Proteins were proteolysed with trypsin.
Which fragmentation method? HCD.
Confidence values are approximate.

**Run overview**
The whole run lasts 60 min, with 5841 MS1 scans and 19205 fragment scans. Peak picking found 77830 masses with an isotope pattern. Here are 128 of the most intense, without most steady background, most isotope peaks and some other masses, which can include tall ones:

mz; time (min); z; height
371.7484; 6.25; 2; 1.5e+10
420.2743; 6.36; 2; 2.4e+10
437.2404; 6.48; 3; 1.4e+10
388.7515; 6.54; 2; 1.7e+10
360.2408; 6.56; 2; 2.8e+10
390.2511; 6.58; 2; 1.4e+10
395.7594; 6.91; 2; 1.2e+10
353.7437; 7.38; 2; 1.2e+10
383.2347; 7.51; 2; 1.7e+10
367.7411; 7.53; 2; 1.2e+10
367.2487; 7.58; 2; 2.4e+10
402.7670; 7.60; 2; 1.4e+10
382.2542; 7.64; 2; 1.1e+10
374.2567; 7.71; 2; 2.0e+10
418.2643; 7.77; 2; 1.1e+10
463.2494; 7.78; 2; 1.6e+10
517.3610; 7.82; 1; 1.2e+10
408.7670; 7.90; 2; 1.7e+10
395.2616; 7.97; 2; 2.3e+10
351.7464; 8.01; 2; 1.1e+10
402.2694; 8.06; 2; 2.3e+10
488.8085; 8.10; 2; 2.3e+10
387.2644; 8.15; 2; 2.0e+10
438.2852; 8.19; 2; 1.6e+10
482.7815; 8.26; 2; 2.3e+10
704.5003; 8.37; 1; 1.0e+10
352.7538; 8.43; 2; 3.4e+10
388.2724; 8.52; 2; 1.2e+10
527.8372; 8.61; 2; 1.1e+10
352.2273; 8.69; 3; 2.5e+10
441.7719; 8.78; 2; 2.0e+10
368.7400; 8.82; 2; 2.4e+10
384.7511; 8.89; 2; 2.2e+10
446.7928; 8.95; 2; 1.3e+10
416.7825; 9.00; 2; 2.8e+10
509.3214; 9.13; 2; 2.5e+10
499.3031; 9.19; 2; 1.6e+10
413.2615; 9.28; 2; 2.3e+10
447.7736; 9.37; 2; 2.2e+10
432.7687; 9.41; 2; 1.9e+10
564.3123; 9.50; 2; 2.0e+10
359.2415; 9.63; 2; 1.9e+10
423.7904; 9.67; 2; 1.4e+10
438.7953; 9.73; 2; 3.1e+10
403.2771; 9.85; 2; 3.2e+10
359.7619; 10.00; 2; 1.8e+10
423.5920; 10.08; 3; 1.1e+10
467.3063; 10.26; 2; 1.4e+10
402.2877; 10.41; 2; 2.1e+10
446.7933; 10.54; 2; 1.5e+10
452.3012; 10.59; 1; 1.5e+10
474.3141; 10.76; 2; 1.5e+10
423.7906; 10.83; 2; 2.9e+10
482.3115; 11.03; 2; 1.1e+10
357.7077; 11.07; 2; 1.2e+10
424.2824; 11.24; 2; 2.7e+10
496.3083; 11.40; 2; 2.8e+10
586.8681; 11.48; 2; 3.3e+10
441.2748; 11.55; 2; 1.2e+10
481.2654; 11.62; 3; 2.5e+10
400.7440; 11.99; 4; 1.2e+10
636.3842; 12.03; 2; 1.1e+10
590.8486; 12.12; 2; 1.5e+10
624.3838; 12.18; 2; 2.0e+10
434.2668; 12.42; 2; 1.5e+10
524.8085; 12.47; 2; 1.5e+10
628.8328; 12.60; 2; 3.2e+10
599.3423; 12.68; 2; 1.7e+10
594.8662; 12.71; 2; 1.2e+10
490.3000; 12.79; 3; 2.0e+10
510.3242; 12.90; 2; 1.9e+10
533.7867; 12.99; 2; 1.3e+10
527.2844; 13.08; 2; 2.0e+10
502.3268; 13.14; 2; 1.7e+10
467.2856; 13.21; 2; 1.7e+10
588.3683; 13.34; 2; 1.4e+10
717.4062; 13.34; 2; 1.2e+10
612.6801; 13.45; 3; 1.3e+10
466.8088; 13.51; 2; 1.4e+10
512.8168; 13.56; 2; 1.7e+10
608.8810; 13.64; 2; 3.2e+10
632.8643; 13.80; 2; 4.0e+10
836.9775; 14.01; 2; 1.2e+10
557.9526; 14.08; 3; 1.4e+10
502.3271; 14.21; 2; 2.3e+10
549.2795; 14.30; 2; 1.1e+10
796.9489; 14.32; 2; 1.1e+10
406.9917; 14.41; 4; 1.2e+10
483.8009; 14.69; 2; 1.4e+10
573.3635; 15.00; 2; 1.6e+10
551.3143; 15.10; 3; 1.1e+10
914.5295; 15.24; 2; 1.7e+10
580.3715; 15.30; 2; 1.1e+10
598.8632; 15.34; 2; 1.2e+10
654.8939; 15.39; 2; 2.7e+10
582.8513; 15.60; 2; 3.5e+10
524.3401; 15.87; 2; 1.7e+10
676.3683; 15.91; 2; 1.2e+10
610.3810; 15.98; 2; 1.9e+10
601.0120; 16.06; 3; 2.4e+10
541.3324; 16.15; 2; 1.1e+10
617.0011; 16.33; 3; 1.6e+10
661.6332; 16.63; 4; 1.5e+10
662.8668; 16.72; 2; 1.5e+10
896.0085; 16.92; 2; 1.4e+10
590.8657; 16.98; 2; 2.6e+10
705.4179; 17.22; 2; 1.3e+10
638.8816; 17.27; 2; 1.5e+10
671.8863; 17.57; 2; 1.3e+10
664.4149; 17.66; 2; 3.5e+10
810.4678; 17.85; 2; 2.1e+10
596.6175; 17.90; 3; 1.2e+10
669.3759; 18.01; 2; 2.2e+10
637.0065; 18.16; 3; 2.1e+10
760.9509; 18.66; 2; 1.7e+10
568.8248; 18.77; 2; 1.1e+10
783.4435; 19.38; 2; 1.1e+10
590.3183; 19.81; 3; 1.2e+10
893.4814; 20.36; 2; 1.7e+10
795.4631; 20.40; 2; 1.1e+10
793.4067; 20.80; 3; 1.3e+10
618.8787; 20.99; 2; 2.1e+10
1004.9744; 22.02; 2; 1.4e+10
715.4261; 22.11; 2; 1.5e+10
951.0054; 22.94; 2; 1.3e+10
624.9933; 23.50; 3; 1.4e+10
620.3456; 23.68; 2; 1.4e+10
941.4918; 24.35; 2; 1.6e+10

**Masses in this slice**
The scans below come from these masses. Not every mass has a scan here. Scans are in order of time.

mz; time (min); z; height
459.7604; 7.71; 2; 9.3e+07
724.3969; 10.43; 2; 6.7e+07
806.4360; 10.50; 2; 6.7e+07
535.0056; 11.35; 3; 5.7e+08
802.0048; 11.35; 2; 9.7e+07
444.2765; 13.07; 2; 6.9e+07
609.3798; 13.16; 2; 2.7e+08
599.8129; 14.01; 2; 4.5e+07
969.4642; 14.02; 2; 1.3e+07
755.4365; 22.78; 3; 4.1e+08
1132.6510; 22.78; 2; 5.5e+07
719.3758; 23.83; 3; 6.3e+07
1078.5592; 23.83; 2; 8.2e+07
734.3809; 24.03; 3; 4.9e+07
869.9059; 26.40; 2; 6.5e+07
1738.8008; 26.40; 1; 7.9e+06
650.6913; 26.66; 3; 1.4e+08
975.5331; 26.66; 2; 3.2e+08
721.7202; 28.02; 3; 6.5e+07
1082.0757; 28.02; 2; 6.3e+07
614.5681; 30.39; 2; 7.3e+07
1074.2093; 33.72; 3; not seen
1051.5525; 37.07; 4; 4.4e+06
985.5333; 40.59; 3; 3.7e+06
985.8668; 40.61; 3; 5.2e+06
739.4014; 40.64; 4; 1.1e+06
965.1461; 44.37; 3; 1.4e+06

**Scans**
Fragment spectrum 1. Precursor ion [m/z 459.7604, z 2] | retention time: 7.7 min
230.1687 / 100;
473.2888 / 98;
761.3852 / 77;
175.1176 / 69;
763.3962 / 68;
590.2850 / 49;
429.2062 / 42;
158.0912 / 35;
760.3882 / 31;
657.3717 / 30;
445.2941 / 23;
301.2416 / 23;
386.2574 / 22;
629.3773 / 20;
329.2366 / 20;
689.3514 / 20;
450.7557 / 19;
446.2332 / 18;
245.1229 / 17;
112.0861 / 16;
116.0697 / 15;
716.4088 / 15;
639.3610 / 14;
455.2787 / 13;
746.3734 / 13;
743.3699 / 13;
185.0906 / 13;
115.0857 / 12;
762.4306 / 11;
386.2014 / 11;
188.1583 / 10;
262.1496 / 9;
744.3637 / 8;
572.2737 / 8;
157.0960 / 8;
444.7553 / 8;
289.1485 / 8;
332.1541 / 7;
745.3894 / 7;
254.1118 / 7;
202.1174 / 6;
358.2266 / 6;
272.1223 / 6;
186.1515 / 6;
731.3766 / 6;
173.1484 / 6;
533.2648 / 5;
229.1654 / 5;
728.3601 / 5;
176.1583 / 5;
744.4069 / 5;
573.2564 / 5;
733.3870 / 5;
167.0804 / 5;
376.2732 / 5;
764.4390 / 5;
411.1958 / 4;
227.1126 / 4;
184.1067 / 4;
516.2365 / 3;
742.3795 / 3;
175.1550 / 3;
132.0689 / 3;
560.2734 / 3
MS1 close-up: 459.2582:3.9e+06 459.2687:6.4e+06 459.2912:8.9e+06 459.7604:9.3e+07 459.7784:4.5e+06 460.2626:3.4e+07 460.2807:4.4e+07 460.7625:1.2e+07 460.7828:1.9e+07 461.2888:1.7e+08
Likeliest peptide: [+229.1629]-VGSPSSR
ID confidence: almost certain
Ions assigned: Imm-R-NH3 at 112.09; SP-CO internal at 157.10; y1-NH3 at 158.09; SP-H2O internal at 167.08; y1 at 175.12; SP internal at 185.09; tag ion at 230.17; y2-NH3 at 245.12; SPS-H2O internal at 254.11; y2 at 262.15; SPS internal at 272.12; a1 at 301.24; b1 at 329.24; y3-NH3 at 332.15; b2 at 386.26; y4-NH3 at 429.21; a3 at 445.29; y4 at 446.23; parent-H2O++ at 450.76; b3-H2O at 455.28; b3 at 473.29; y5-NH3 at 516.24; y5 at 533.26; y6-H2O at 572.27; y6-NH3 at 573.26; y6 at 590.29; a5 at 629.38; b5-H2O at 639.36; b5 at 657.37; a6 at 716.41; b6 at 744.41

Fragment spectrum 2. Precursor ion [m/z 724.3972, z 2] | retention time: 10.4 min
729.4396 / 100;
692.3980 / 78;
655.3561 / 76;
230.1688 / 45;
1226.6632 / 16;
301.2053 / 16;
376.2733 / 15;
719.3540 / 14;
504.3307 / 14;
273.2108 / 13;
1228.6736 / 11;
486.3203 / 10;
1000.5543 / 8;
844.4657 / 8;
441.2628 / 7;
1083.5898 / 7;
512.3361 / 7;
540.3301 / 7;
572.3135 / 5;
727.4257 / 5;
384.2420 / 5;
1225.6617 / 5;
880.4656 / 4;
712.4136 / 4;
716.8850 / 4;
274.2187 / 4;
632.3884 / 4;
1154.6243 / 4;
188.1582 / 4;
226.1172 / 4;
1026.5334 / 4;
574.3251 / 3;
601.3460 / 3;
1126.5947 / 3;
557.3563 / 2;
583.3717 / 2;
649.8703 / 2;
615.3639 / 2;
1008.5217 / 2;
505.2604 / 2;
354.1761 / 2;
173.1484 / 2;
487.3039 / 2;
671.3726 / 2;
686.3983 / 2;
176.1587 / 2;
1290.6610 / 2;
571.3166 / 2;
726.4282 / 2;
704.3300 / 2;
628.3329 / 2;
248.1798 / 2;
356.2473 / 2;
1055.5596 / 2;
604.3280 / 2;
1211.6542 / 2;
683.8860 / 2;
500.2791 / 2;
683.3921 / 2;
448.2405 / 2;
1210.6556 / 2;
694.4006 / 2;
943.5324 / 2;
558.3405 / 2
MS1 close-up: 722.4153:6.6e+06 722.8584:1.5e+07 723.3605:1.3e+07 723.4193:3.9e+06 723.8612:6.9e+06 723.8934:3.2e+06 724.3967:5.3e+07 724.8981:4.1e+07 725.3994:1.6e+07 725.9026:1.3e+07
Likeliest peptide: [+229.1629]-AM[+15.9949]GVDPQQK[+229.1629]
ID confidence: almost certain
Ions assigned: tag ion at 230.17; a1 at 273.21; b1 at 301.21; PQQ internal at 354.18; y1 at 376.27; b2-CH4SO at 384.24; b3-CH4SO at 441.26; b2 at 448.24; y2-H2O at 486.32; y2-NH3 at 487.30; y2 at 504.33; b3 at 505.26; b4-CH4SO at 540.33; b4 at 604.33; y3-NH3 at 615.36; y3 at 632.39; b5-CH4SO at 655.36; parent-CH4SO++ at 692.40; y4-NH3 at 712.41; b5 at 719.35; y4 at 729.44; y5 at 844.47; b7-CH4SO at 880.47; y6 at 943.53; y7 at 1000.55; b8-CH4SO at 1008.52; y8-CH4SO at 1083.59

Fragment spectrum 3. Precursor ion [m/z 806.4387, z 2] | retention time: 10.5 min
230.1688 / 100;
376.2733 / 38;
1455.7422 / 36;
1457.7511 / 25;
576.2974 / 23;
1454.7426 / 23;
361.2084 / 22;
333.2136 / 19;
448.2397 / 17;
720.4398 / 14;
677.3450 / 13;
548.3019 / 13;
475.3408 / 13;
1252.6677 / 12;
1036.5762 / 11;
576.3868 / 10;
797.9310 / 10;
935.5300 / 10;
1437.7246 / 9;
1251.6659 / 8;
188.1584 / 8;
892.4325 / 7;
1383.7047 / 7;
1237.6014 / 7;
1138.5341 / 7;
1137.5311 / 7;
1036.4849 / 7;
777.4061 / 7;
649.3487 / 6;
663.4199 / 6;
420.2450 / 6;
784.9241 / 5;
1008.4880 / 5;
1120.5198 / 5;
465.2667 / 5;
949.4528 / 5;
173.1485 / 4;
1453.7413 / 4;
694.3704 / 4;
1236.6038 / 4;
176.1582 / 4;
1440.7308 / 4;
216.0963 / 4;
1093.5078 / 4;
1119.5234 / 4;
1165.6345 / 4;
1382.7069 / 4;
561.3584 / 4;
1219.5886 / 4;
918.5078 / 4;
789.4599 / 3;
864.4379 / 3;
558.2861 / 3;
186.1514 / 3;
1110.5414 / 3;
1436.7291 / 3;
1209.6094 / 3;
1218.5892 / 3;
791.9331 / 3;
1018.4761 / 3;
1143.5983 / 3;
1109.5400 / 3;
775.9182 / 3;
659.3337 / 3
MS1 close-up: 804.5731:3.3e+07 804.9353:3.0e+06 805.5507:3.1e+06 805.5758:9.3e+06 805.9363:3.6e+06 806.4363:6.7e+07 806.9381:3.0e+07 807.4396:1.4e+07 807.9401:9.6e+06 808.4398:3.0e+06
Likeliest peptide: [+229.1629]-MSQTQSGSTVK[+229.1629]
ID confidence: almost certain
Ions assigned: SQ internal at 216.10; tag ion at 230.17; a1 at 333.21; b1 at 361.21; y1 at 376.27; a2 at 420.25; b2 at 448.24; y2 at 475.34; a3 at 548.30; b3-H2O at 558.29; b3 at 576.30; y3 at 576.39; a4 at 649.35; b4-H2O at 659.33; y4 at 663.42; b4 at 677.35; y5 at 720.44; y6-H2O at 789.46; parent-NH3++ at 797.93; a6 at 864.44; b6 at 892.43; y7-NH3 at 918.51; y7 at 935.53; b7 at 949.45; a8 at 1008.49; b8-H2O at 1018.48; b8 at 1036.48; y8 at 1036.58; a9 at 1109.54; a9 M+1 at 1110.54; b9-H2O at 1119.52; b9-H2O M+1 at 1120.52; b9 at 1137.53; b9 M+1 at 1138.53; b10-H2O at 1218.59; b10-H2O M+1 at 1219.59; b10 at 1236.60; y10 at 1251.67; y10 M+1 at 1252.67

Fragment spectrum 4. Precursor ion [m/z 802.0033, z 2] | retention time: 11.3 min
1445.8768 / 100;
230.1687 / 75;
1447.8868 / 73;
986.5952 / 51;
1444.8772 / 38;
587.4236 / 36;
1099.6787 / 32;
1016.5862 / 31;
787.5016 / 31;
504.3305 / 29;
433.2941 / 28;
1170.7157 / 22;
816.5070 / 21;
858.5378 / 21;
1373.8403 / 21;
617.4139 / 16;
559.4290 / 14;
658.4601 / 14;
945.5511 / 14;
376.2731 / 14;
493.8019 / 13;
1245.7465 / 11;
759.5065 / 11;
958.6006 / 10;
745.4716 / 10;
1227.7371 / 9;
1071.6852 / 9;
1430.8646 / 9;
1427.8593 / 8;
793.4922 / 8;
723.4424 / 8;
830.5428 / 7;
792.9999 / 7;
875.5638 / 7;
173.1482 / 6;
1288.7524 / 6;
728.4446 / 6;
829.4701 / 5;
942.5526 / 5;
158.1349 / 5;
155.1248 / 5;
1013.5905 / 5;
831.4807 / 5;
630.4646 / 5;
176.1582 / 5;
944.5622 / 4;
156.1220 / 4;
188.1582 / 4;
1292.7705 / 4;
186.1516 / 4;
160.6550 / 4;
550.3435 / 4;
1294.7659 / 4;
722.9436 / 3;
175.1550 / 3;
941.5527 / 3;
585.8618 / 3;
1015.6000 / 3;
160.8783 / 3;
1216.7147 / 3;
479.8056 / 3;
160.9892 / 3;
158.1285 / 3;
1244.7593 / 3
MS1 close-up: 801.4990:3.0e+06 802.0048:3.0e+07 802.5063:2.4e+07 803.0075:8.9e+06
Likeliest peptide: [+229.1629]-K[+229.1629]AEAQIAGK[+229.1629]
ID confidence: almost certain
Ions assigned: tag ion at 230.17; y1 at 376.27; y2 at 433.29; b5++ at 493.80; y3 at 504.33; b6++ at 550.34; a1 at 559.43; b7++ at 585.86; b1 at 587.42; y4 at 617.41; a2 at 630.46; b2 at 658.46; y5-NH3 at 728.44; y5 at 745.47; a3 at 759.51; b3 at 787.50; parent-H2O++ at 793.00; parent-NH3++ at 793.49; y6 at 816.51; a4 at 830.54; b4 at 858.54; y7 at 945.55; a5 at 958.60; b5 at 986.60; y8 at 1016.59; a6 at 1071.69; b6 at 1099.68; b7 at 1170.72; b8 at 1227.74

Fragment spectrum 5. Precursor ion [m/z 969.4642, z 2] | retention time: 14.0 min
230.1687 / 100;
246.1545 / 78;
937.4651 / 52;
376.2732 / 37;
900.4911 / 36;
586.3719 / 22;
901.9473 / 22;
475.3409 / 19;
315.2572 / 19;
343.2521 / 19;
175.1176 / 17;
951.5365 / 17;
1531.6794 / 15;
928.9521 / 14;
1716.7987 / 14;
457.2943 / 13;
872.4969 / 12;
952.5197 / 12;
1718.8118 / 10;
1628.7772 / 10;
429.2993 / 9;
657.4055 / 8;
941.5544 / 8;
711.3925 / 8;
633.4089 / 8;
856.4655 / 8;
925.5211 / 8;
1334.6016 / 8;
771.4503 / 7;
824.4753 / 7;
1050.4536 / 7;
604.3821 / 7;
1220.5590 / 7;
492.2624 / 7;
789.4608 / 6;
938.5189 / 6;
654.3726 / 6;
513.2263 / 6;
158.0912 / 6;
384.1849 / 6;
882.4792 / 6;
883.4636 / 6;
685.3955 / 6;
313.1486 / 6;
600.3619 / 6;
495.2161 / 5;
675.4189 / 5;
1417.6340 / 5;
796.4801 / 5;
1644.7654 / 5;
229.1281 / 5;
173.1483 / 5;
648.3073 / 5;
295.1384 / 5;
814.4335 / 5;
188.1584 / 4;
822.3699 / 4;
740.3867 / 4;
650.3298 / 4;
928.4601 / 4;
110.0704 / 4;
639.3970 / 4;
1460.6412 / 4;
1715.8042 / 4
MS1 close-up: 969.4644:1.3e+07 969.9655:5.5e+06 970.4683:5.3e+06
Likeliest peptide: [+229.1629]-INM[+15.9949]NGINNSSGMVDAR
ID confidence: almost certain
Ions assigned: y1-NH3 at 158.09; y1 at 175.12; y2-NH3 at 229.13; tag ion at 230.17; y2 at 246.15; a1 at 315.26; b1 at 343.25; a2 at 429.30; b2 at 457.29; y6 at 648.31; b4-CH4SO at 654.37; b5-CH4SO at 711.39; y8 at 822.37; b6-CH4SO at 824.48; parent-CH4SO++ at 937.47; b7-CH4SO at 938.52; y10 at 1050.45; y12 at 1220.56; y13 at 1334.60; y14-CH4SO at 1417.63; y15-CH4SO at 1531.68; b14-CH4SO at 1628.78

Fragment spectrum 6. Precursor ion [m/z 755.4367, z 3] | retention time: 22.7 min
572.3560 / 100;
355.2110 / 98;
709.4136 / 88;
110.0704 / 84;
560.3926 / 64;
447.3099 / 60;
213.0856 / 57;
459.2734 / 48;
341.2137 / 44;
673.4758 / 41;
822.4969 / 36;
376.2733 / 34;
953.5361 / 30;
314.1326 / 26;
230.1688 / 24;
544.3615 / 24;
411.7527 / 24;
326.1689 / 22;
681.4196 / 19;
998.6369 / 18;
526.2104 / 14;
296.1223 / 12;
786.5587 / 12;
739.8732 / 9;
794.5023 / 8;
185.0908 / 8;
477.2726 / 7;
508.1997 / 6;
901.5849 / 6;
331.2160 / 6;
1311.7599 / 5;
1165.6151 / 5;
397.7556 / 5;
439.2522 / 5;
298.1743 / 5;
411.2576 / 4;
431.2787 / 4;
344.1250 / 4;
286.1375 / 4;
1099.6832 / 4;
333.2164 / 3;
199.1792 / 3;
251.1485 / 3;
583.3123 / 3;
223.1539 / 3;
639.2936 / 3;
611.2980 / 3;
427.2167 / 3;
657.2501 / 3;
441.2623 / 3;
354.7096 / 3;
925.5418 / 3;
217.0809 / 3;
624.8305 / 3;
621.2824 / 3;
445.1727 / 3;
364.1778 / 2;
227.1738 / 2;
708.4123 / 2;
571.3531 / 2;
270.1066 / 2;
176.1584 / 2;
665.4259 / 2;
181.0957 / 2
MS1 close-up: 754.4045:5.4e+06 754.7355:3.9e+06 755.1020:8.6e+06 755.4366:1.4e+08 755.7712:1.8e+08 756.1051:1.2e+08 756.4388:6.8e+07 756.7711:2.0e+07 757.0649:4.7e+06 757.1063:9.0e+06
Likeliest peptide: [+229.1629]-TQIHIMPDTPDIILAK[+229.1629]
ID confidence: almost certain
Ions assigned: Imm-H at 110.07; PD-CO internal at 185.09; II-CO internal at 199.18; PD internal at 213.09; DT internal at 217.08; IH-CO internal at 223.15; II internal at 227.17; tag ion at 230.17; IH internal at 251.15; PDT-H2O internal at 296.12; PDT internal at 314.13; PDI internal at 326.17; b1 at 331.22; MPD internal at 344.13; b4++ at 355.21; y1 at 376.27; b5++ at 411.75; TPDI internal at 427.22; a2 at 431.28; PDII internal at 439.25; b2-H2O at 441.26; MPDT internal at 445.17; y2 at 447.31; b2 at 459.27; b6++ at 477.27; PDTPD internal at 526.21; a3 at 544.36; y3 at 560.39; b3 at 572.36; b8++ at 583.31; b9-H2O++ at 624.83; PDTPDI internal at 639.29; y4 at 673.48; a4 at 681.42; b4 at 709.41; b11++ at 739.87; y5 at 786.56; a5 at 794.50; b5 at 822.50; y6 at 901.58; a6 at 925.54; b6 at 953.54; y7 at 998.64; y8 at 1099.68; b8 at 1165.62; y10 at 1311.76

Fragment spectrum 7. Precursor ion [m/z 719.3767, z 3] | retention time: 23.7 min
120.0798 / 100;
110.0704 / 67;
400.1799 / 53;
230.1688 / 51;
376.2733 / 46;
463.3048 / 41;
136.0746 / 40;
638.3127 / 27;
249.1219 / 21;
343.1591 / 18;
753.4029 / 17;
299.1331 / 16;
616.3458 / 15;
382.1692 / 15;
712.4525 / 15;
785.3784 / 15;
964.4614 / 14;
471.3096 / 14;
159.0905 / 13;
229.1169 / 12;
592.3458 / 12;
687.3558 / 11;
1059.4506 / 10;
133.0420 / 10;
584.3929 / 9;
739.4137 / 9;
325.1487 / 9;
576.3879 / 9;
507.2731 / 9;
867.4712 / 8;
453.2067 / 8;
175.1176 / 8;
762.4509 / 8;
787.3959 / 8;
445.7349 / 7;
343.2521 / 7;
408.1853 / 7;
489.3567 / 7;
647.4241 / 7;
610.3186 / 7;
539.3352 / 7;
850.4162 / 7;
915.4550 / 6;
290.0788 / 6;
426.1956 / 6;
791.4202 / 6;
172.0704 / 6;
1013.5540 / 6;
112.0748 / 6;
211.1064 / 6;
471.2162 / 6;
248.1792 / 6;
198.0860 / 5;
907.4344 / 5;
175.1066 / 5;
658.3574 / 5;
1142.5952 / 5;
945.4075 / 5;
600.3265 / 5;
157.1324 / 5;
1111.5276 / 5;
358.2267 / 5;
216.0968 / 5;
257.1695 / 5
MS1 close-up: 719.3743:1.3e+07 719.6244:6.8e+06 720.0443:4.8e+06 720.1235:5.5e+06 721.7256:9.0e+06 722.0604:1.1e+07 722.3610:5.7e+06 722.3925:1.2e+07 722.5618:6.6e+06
Likeliest peptide: [+229.1629]-IQIQWDEVQEQLQNR
ID confidence: highly likely
Ions assigned: Imm-W at 159.09; y1 at 175.12; tag ion at 230.17; b1 at 343.25; b2 at 471.31; b3 at 584.39; y5 at 658.36; b4 at 712.45; y6 at 787.40; y14++ at 907.43; y7 at 915.46; b6 at 1013.55; b7 at 1142.60

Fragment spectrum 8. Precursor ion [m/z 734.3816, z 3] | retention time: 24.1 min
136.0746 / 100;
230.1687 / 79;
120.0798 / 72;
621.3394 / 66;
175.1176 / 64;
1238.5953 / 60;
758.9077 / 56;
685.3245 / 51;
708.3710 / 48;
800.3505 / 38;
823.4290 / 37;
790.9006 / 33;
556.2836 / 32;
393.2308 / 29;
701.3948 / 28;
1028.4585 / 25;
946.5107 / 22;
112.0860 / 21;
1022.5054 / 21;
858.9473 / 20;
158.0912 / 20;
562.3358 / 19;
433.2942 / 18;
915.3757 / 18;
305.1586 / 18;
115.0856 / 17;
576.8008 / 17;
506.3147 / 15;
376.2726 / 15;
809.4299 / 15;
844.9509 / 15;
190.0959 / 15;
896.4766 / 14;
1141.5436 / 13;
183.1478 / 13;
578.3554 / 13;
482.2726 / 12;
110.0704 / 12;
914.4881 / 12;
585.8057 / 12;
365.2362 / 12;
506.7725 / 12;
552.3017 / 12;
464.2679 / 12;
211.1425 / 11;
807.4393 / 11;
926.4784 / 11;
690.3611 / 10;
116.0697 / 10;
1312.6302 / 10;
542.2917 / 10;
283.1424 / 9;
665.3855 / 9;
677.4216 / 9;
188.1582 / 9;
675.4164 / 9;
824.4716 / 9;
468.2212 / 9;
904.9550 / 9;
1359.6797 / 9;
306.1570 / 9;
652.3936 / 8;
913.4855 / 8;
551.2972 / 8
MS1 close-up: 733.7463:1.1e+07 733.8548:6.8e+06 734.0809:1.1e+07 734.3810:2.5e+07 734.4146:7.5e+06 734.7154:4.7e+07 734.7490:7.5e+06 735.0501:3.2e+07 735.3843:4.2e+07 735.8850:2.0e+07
Likeliest peptide: [+229.1629]-YLDSVRPLLDDEAYFR
ID confidence: almost certain
Ions assigned: Imm-R-NH3 at 112.09; Imm-F at 120.08; Imm-Y at 136.07; y1-NH3 at 158.09; y1 at 175.12; PL-CO internal at 183.15; PL internal at 211.14; tag ion at 230.17; y2-NH3 at 305.16; a1 at 365.24; b1 at 393.23; y3-NH3 at 468.22; b6++ at 482.27; b2 at 506.31; y4 at 556.28; b3 at 621.34; y5 at 685.32; b4-H2O at 690.36; b10++ at 701.39; b4 at 708.37; b11++ at 758.91; y13++ at 790.90; y6 at 800.35; b5 at 807.44; b12++ at 823.43; b13++ at 858.95; y15++ at 904.96; y7 at 915.38; b6-NH3 at 946.51; y8 at 1028.46; y9 at 1141.54; y10 at 1238.60

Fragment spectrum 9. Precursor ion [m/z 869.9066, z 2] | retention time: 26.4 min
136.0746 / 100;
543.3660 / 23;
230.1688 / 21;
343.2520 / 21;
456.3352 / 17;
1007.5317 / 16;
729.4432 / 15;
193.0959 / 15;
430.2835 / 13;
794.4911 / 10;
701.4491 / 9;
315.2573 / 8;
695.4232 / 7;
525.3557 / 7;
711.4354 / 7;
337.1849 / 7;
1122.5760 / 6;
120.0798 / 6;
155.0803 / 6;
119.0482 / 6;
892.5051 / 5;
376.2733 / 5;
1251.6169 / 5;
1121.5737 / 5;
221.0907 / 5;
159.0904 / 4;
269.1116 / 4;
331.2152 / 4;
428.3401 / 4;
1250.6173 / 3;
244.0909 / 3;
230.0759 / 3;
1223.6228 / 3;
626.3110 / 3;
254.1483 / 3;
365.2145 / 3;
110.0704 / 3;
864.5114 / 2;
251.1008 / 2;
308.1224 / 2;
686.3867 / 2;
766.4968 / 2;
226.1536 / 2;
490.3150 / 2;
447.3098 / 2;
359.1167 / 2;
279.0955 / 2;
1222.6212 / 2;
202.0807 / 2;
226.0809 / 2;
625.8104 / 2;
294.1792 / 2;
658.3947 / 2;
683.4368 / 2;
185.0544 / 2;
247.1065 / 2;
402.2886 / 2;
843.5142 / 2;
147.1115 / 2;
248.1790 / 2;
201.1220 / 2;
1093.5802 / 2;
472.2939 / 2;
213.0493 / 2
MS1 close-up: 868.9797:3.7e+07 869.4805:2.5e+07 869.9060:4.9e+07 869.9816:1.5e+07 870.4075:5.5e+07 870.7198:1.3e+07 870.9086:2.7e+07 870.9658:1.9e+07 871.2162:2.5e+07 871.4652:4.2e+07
Likeliest peptide: [+229.1629]-LISWYDNEYGYS
ID confidence: almost certain
Ions assigned: Imm-Y at 136.07; Imm-W at 159.09; YG-CO internal at 193.10; IS internal at 201.12; DN-CO internal at 202.08; YG internal at 221.09; NE-H2O internal at 226.08; DN internal at 230.08; tag ion at 230.17; NE internal at 244.09; y2-H2O at 251.10; y2 at 269.11; YD internal at 279.10; y3-H2O at 308.12; a1 at 315.26; b1 at 343.25; DNE internal at 359.12; a2 at 428.34; b2 at 456.34; b3-H2O at 525.36; b3 at 543.37; a4 at 701.45; b4-H2O at 711.44; b4 at 729.44; a5 at 864.51; b5 at 892.51; b6 at 1007.53; a7 at 1093.58; b7 at 1121.57; b7 M+1 at 1122.58; a8 at 1222.62; a8 M+1 at 1223.62; b8 at 1250.62; b8 M+1 at 1251.62

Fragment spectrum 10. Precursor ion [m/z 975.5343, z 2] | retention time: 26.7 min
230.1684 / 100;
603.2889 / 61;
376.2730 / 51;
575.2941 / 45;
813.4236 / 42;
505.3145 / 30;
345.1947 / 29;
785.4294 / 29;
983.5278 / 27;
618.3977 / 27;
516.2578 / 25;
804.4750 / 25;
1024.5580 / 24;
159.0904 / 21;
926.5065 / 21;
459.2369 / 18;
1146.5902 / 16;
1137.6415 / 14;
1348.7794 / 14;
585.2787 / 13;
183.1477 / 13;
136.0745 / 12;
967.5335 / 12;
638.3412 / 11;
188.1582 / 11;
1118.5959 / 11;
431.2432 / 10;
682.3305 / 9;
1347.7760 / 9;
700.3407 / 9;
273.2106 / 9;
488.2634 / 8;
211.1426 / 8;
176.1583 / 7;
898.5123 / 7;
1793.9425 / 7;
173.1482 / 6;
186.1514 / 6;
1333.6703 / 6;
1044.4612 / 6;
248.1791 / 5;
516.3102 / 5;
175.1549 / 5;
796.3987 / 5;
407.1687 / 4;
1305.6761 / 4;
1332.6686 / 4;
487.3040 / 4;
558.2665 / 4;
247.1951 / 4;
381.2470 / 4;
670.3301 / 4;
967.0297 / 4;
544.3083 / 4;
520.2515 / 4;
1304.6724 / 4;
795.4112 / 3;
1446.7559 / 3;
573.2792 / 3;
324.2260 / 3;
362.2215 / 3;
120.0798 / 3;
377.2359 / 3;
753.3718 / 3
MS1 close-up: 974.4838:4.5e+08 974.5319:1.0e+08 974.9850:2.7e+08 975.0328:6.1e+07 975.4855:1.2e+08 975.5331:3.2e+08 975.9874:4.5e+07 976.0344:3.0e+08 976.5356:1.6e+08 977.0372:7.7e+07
Likeliest peptide: [+229.1629]-DNGSPILGYWLEK[+229.1629]
ID confidence: almost certain
Ions assigned: Imm-Y at 136.07; Imm-W at 159.09; PI-CO internal at 183.15; PI internal at 211.14; tag ion at 230.17; PIL internal at 324.23; b1 at 345.19; y1 at 376.27; PILG internal at 381.25; GYW internal at 407.17; a2 at 431.24; b2 at 459.24; y2-H2O at 487.30; a3 at 488.26; y2 at 505.31; b3 at 516.26; LGYW internal at 520.25; PILGY internal at 544.31; a4 at 575.29; b4-H2O at 585.28; b4 at 603.29; y3 at 618.40; b5-H2O at 682.33; b5 at 700.34; a6 at 785.43; b6-H2O at 795.41; b6-NH3 at 796.40; y4 at 804.48; b6 at 813.42; a7 at 898.51; b7 at 926.51; y5 at 967.53; b8 at 983.53; y6 at 1024.56; a9 at 1118.60; y7 at 1137.64; b9 at 1146.59; a10 at 1304.67; a10 M+1 at 1305.68; b10 at 1332.67; b10 M+1 at 1333.67; y9 at 1347.78; y9 M+1 at 1348.78

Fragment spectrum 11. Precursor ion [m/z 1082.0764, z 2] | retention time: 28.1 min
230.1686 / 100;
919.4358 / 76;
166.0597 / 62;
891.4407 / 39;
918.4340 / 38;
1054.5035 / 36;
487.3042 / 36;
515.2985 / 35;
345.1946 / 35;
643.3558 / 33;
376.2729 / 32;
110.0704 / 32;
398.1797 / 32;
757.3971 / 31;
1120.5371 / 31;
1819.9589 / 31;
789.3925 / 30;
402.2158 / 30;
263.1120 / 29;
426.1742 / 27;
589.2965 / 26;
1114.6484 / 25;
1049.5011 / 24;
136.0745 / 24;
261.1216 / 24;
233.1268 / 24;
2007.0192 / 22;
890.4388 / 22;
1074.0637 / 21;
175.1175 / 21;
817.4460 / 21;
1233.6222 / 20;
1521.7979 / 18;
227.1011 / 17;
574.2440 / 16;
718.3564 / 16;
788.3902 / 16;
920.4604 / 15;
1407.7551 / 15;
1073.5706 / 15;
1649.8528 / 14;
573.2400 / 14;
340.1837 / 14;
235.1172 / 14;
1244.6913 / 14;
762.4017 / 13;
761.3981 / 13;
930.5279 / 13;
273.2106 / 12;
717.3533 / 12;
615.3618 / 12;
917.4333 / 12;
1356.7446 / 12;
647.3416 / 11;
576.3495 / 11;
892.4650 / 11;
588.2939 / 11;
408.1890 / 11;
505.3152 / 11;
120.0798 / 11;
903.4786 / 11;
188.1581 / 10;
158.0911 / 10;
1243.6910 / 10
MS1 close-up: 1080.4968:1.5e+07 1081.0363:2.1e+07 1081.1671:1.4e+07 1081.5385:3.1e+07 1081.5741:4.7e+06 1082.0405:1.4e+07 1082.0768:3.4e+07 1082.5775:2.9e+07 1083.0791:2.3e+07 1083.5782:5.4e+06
Likeliest peptide: [+229.1629]-DGLQNYEALLGLTNLSGR
ID confidence: almost certain
Ions assigned: Imm-Y at 136.07; y1-NH3 at 158.09; y1 at 175.12; tag ion at 230.17; b1 at 345.19; b2 at 402.22; a3 at 487.30; b3 at 515.30; a4 at 615.36; b4 at 643.36; y6 at 647.34; b5 at 757.40; y8 at 817.45; a6 at 892.47; b6 at 920.46; y9 at 930.53; b7 at 1049.50; parent-NH3++ at 1073.57; parent-NH3++ M+1 at 1074.06; y11 at 1114.65; b8 at 1120.54; b9 at 1233.62; y12 at 1243.69; y12 M+1 at 1244.69

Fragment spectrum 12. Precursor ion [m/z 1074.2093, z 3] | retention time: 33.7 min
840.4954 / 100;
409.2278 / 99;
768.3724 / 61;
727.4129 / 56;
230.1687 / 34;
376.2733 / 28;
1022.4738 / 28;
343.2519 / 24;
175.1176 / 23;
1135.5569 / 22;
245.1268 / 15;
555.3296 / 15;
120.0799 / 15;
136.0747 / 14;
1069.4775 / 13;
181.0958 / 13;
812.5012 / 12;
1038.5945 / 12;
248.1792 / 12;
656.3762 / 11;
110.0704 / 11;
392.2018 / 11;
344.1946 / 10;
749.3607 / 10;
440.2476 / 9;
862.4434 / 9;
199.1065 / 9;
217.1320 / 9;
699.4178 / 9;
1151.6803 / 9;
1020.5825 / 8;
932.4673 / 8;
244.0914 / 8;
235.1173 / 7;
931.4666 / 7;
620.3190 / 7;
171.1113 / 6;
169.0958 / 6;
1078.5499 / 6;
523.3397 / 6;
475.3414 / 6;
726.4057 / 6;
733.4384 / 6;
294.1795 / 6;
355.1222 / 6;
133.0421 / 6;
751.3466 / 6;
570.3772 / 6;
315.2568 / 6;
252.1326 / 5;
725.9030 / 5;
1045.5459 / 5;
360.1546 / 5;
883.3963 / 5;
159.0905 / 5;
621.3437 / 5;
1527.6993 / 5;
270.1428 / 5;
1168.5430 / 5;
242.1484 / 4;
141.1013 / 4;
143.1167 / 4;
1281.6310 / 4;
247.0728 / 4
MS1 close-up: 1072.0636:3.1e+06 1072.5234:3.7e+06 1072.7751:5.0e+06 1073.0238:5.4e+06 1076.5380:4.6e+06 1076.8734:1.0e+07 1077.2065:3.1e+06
Likeliest peptide: [+229.1629]-LPDTALPTLQN[+0.9840]GAAVMDLVWDPFDPHR with an M+1 precursor
ID confidence: more likely than not
Ions assigned: Imm-H at 110.07; Imm-F at 120.08; AV-CO internal at 143.12; Imm-W at 159.09; AV internal at 171.11; y1 at 175.12; PT-H2O internal at 181.10; PT internal at 199.11; PF-CO internal at 217.13; tag ion at 230.17; PH internal at 235.12; LQ internal at 242.15; QN[+0.9840] internal at 244.09; PF internal at 245.13; MD internal at 247.07; a1 at 315.26; b1 at 343.25; MDL internal at 360.15; y3-NH3 at 392.20; y3 at 409.23; PTLQ internal at 440.25; b3 at 555.33; b4 at 656.38; a5 at 699.42; b5 at 727.41; y6-NH3 at 751.35; y6 at 768.37; a6 at 812.50; b6 at 840.50; y7 at 883.40; b8-H2O at 1020.58; b8 at 1038.59; y8 at 1069.48; b9 at 1151.68; y9 at 1168.54; y10 at 1281.63; y12 at 1527.70

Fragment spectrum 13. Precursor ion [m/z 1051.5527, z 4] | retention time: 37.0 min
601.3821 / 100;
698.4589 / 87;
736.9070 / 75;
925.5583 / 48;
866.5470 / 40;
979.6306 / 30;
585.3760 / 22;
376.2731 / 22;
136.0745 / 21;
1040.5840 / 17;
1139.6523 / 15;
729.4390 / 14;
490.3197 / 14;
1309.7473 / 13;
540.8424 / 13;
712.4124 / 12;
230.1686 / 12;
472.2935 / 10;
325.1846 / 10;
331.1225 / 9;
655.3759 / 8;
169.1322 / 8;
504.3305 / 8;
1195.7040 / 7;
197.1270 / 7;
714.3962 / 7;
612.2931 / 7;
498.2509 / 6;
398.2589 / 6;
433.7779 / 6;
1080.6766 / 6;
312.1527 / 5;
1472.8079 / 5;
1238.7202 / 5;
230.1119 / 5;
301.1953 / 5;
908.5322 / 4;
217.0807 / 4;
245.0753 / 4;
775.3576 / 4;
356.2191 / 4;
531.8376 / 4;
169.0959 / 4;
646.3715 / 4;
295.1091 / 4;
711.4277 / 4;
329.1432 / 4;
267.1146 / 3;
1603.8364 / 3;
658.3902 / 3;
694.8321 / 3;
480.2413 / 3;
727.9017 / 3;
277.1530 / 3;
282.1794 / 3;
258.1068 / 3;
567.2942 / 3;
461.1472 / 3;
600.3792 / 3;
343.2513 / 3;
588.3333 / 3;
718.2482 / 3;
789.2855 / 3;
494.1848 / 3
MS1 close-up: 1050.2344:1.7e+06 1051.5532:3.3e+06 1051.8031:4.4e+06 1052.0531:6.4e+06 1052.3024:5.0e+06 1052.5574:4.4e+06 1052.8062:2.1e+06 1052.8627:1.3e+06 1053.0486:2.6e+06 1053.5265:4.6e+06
Likeliest peptide: [+229.1629]-IELLPALTDNYMYLIIDEDTQEAAVVDPVQPQK[+229.1629]
ID confidence: almost certain
Ions assigned: Imm-Y at 136.07; PA internal at 169.10; PV-CO internal at 169.13; PV internal at 197.13; TD internal at 217.08; TQ internal at 230.11; tag ion at 230.17; DE internal at 245.08; QE internal at 258.11; YM-CO internal at 267.11; YL internal at 277.15; LPA internal at 282.18; YM internal at 295.11; y3++ at 301.20; VDP internal at 312.15; PVQ internal at 325.18; QEA internal at 329.14; TDN internal at 331.12; b1 at 343.25; y1 at 376.27; DEDT internal at 461.15; b2 at 472.29; TDNY internal at 494.18; PALTD internal at 498.25; y2 at 504.33; b3 at 585.38; y3 at 601.38; PALTDN internal at 612.29; y10-H2O++ at 646.37; y10++ at 655.38; b4 at 698.46; y4-H2O at 711.43; y4-NH3 at 712.41; y4 at 729.44; b6 at 866.55; y6-NH3 at 908.53; y6 at 925.56; b7 at 979.63; y7 at 1040.58; b8 at 1080.68; y8 at 1139.65; b9 at 1195.70; y9 at 1238.72; b10 at 1309.75; b11 at 1472.81; b12 at 1603.84

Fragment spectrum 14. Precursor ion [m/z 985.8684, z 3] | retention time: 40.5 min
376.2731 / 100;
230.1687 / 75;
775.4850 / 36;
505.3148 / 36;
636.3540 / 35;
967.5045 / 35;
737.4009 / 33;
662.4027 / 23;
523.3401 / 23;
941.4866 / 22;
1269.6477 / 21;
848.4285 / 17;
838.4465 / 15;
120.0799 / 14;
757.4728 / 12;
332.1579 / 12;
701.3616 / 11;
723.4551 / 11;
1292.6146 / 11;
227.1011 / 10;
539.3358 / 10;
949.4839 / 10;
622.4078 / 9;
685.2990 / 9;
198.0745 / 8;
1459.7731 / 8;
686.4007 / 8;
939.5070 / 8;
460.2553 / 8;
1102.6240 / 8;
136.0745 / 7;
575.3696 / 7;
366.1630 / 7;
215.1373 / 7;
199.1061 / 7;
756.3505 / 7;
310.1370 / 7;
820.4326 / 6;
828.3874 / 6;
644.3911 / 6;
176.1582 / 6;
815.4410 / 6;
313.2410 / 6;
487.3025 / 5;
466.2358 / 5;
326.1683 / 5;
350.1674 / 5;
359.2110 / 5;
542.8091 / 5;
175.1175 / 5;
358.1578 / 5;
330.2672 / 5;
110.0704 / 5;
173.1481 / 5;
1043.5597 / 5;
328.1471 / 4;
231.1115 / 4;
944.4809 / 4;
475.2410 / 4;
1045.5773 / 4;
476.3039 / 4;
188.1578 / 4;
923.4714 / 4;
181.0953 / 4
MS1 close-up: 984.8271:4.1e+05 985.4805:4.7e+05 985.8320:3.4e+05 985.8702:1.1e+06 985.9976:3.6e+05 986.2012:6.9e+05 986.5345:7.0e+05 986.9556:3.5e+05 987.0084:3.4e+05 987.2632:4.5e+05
Likeliest peptide: [+229.1629]-VFVSLPTELEDLIPEVEEFYK[+229.1629] with an M+1 precursor
ID confidence: almost certain
Ions assigned: Imm-F at 120.08; Imm-Y at 136.07; tag ion at 230.17; PTE-H2O internal at 310.14; PEV internal at 326.17; PTE internal at 328.15; LED internal at 358.16; y1 at 376.27; b2 at 476.30; y2 at 539.34; b3 at 575.37; b4-H2O at 644.39; b4 at 662.40; PTELED internal at 685.30; y3 at 686.40; b5-H2O at 757.47; b5 at 775.49; y4 at 815.44; y5 at 944.48; y6 at 1043.56; b8 at 1102.62; y8 at 1269.65; b11 at 1459.77

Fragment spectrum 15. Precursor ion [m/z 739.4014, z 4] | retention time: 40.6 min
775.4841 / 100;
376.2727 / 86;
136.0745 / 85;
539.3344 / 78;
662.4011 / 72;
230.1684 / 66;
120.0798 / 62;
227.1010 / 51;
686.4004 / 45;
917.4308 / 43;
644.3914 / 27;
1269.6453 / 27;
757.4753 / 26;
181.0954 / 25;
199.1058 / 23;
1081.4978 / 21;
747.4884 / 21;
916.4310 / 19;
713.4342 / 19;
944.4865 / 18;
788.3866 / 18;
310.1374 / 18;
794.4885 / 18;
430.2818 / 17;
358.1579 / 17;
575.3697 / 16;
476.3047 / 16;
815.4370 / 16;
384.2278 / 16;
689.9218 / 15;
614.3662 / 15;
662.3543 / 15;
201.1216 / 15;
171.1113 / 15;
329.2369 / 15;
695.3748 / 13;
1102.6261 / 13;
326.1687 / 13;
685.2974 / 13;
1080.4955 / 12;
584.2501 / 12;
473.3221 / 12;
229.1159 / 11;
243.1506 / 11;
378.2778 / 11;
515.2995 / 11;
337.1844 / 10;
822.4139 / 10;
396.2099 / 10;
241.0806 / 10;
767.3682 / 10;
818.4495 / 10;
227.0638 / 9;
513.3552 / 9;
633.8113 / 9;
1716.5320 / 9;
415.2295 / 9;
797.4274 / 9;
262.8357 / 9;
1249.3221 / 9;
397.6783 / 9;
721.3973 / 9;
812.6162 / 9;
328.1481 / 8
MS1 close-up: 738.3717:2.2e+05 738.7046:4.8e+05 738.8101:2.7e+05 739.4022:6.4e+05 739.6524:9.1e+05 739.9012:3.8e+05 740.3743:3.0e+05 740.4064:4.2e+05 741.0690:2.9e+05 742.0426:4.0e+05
Likeliest peptide: [+229.1629]-VFVSLPTELEDLIPEVEEFYK[+229.1629]
ID confidence: almost certain
Ions assigned: Imm-F at 120.08; Imm-Y at 136.07; PT-CO internal at 171.11; PT-H2O internal at 181.10; PT internal at 199.11; SL internal at 201.12; PE internal at 227.10; DL internal at 229.12; tag ion at 230.17; PTE-H2O internal at 310.14; PEV internal at 326.17; PTE internal at 328.15; b1 at 329.24; LED internal at 358.16; y1 at 376.27; b2 at 476.30; y2 at 539.33; b3 at 575.37; PEVEE internal at 584.25; b4-H2O at 644.39; b4 at 662.40; PTELED internal at 685.30; y3 at 686.40; a5 at 747.49; b5-H2O at 757.48; b5 at 775.48; y4-H2O at 797.43; y4 at 815.44; y5 at 944.49; b8 at 1102.63; y8 at 1269.65

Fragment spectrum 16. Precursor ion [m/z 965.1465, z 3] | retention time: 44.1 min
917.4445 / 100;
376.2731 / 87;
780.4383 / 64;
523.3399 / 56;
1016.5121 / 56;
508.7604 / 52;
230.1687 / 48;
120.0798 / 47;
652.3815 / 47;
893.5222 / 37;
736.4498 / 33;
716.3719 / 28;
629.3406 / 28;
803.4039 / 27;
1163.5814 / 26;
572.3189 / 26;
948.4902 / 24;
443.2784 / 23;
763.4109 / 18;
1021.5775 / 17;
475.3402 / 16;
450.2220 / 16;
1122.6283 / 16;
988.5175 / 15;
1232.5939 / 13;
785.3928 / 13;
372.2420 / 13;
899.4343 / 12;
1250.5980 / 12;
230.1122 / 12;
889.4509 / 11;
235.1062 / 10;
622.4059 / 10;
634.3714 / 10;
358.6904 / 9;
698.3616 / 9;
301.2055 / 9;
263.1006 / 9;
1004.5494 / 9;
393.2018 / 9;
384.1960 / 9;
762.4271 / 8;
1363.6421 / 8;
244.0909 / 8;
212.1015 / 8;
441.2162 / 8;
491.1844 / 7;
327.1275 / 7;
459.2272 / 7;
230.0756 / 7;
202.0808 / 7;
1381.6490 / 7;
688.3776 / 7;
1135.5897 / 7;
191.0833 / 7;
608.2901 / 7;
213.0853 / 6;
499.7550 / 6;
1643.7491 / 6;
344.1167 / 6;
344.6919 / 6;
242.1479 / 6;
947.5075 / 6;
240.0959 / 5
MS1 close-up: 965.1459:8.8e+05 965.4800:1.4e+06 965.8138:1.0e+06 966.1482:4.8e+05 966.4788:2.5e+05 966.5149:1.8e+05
Likeliest peptide: [+229.1629]-AAAEGSSNVFSMFDQTQIQEFK[+229.1629]
ID confidence: almost certain
Ions assigned: Imm-F at 120.08; SN internal at 202.08; QT-H2O internal at 212.10; QT internal at 230.11; tag ion at 230.17; FS internal at 235.11; QI internal at 242.15; DQ internal at 244.09; FD internal at 263.10; b1 at 301.21; b2 at 372.24; y1 at 376.27; b3 at 443.28; y2 at 523.34; b4 at 572.32; b5 at 629.34; y3-H2O at 634.37; y3 at 652.38; a6 at 688.38; b6-H2O at 698.36; b6 at 716.37; y4-H2O at 762.43; y4-NH3 at 763.41; y4 at 780.44; b7-H2O at 785.39; b7 at 803.40; a8 at 889.45; y5 at 893.52; b8-H2O at 899.43; b8 at 917.44; a9 at 988.52; y6-NH3 at 1004.55; b9 at 1016.51; y6 at 1021.58; y7 at 1122.63; a10 at 1135.59; b10 at 1163.58; b11-H2O at 1232.59; b12-H2O at 1363.64; b12 at 1381.65; b14 at 1643.75

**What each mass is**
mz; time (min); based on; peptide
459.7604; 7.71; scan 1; [+229.1629]-VGSPSSR
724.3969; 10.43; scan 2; [+229.1629]-AM[+15.9949]GVDPQQK[+229.1629]
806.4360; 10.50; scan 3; [+229.1629]-MSQTQSGSTVK[+229.1629]
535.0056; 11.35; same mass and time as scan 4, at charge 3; [+229.1629]-K[+229.1629]AEAQIAGK[+229.1629]
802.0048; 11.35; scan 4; [+229.1629]-K[+229.1629]AEAQIAGK[+229.1629]
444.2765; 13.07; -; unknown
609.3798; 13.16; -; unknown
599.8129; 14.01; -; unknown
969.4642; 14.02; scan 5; [+229.1629]-INM[+15.9949]NGINNSSGMVDAR
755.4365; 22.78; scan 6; [+229.1629]-TQIHIMPDTPDIILAK[+229.1629]
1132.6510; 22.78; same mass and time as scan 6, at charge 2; [+229.1629]-TQIHIMPDTPDIILAK[+229.1629]
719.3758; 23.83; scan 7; [+229.1629]-IQIQWDEVQEQLQNR
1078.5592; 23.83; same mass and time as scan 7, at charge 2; [+229.1629]-IQIQWDEVQEQLQNR
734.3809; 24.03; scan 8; [+229.1629]-YLDSVRPLLDDEAYFR
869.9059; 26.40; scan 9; [+229.1629]-LISWYDNEYGYS
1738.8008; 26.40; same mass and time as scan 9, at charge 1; [+229.1629]-LISWYDNEYGYS
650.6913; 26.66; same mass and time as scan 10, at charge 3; [+229.1629]-DNGSPILGYWLEK[+229.1629]
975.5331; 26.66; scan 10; [+229.1629]-DNGSPILGYWLEK[+229.1629]
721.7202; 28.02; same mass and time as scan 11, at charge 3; [+229.1629]-DGLQNYEALLGLTNLSGR
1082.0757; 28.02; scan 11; [+229.1629]-DGLQNYEALLGLTNLSGR
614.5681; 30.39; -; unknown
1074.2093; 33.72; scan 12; [+229.1629]-LPDTALPTLQN[+0.9840]GAAVMDLVWDPFDPHR with an M+1 precursor (uncertain)
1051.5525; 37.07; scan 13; [+229.1629]-IELLPALTDNYMYLIIDEDTQEAAVVDPVQPQK[+229.1629]
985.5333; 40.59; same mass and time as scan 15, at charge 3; [+229.1629]-VFVSLPTELEDLIPEVEEFYK[+229.1629]
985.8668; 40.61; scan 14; [+229.1629]-VFVSLPTELEDLIPEVEEFYK[+229.1629] with an M+1 precursor
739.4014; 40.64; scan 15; [+229.1629]-VFVSLPTELEDLIPEVEEFYK[+229.1629]
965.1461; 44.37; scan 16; [+229.1629]-AAAEGSSNVFSMFDQTQIQEFK[+229.1629]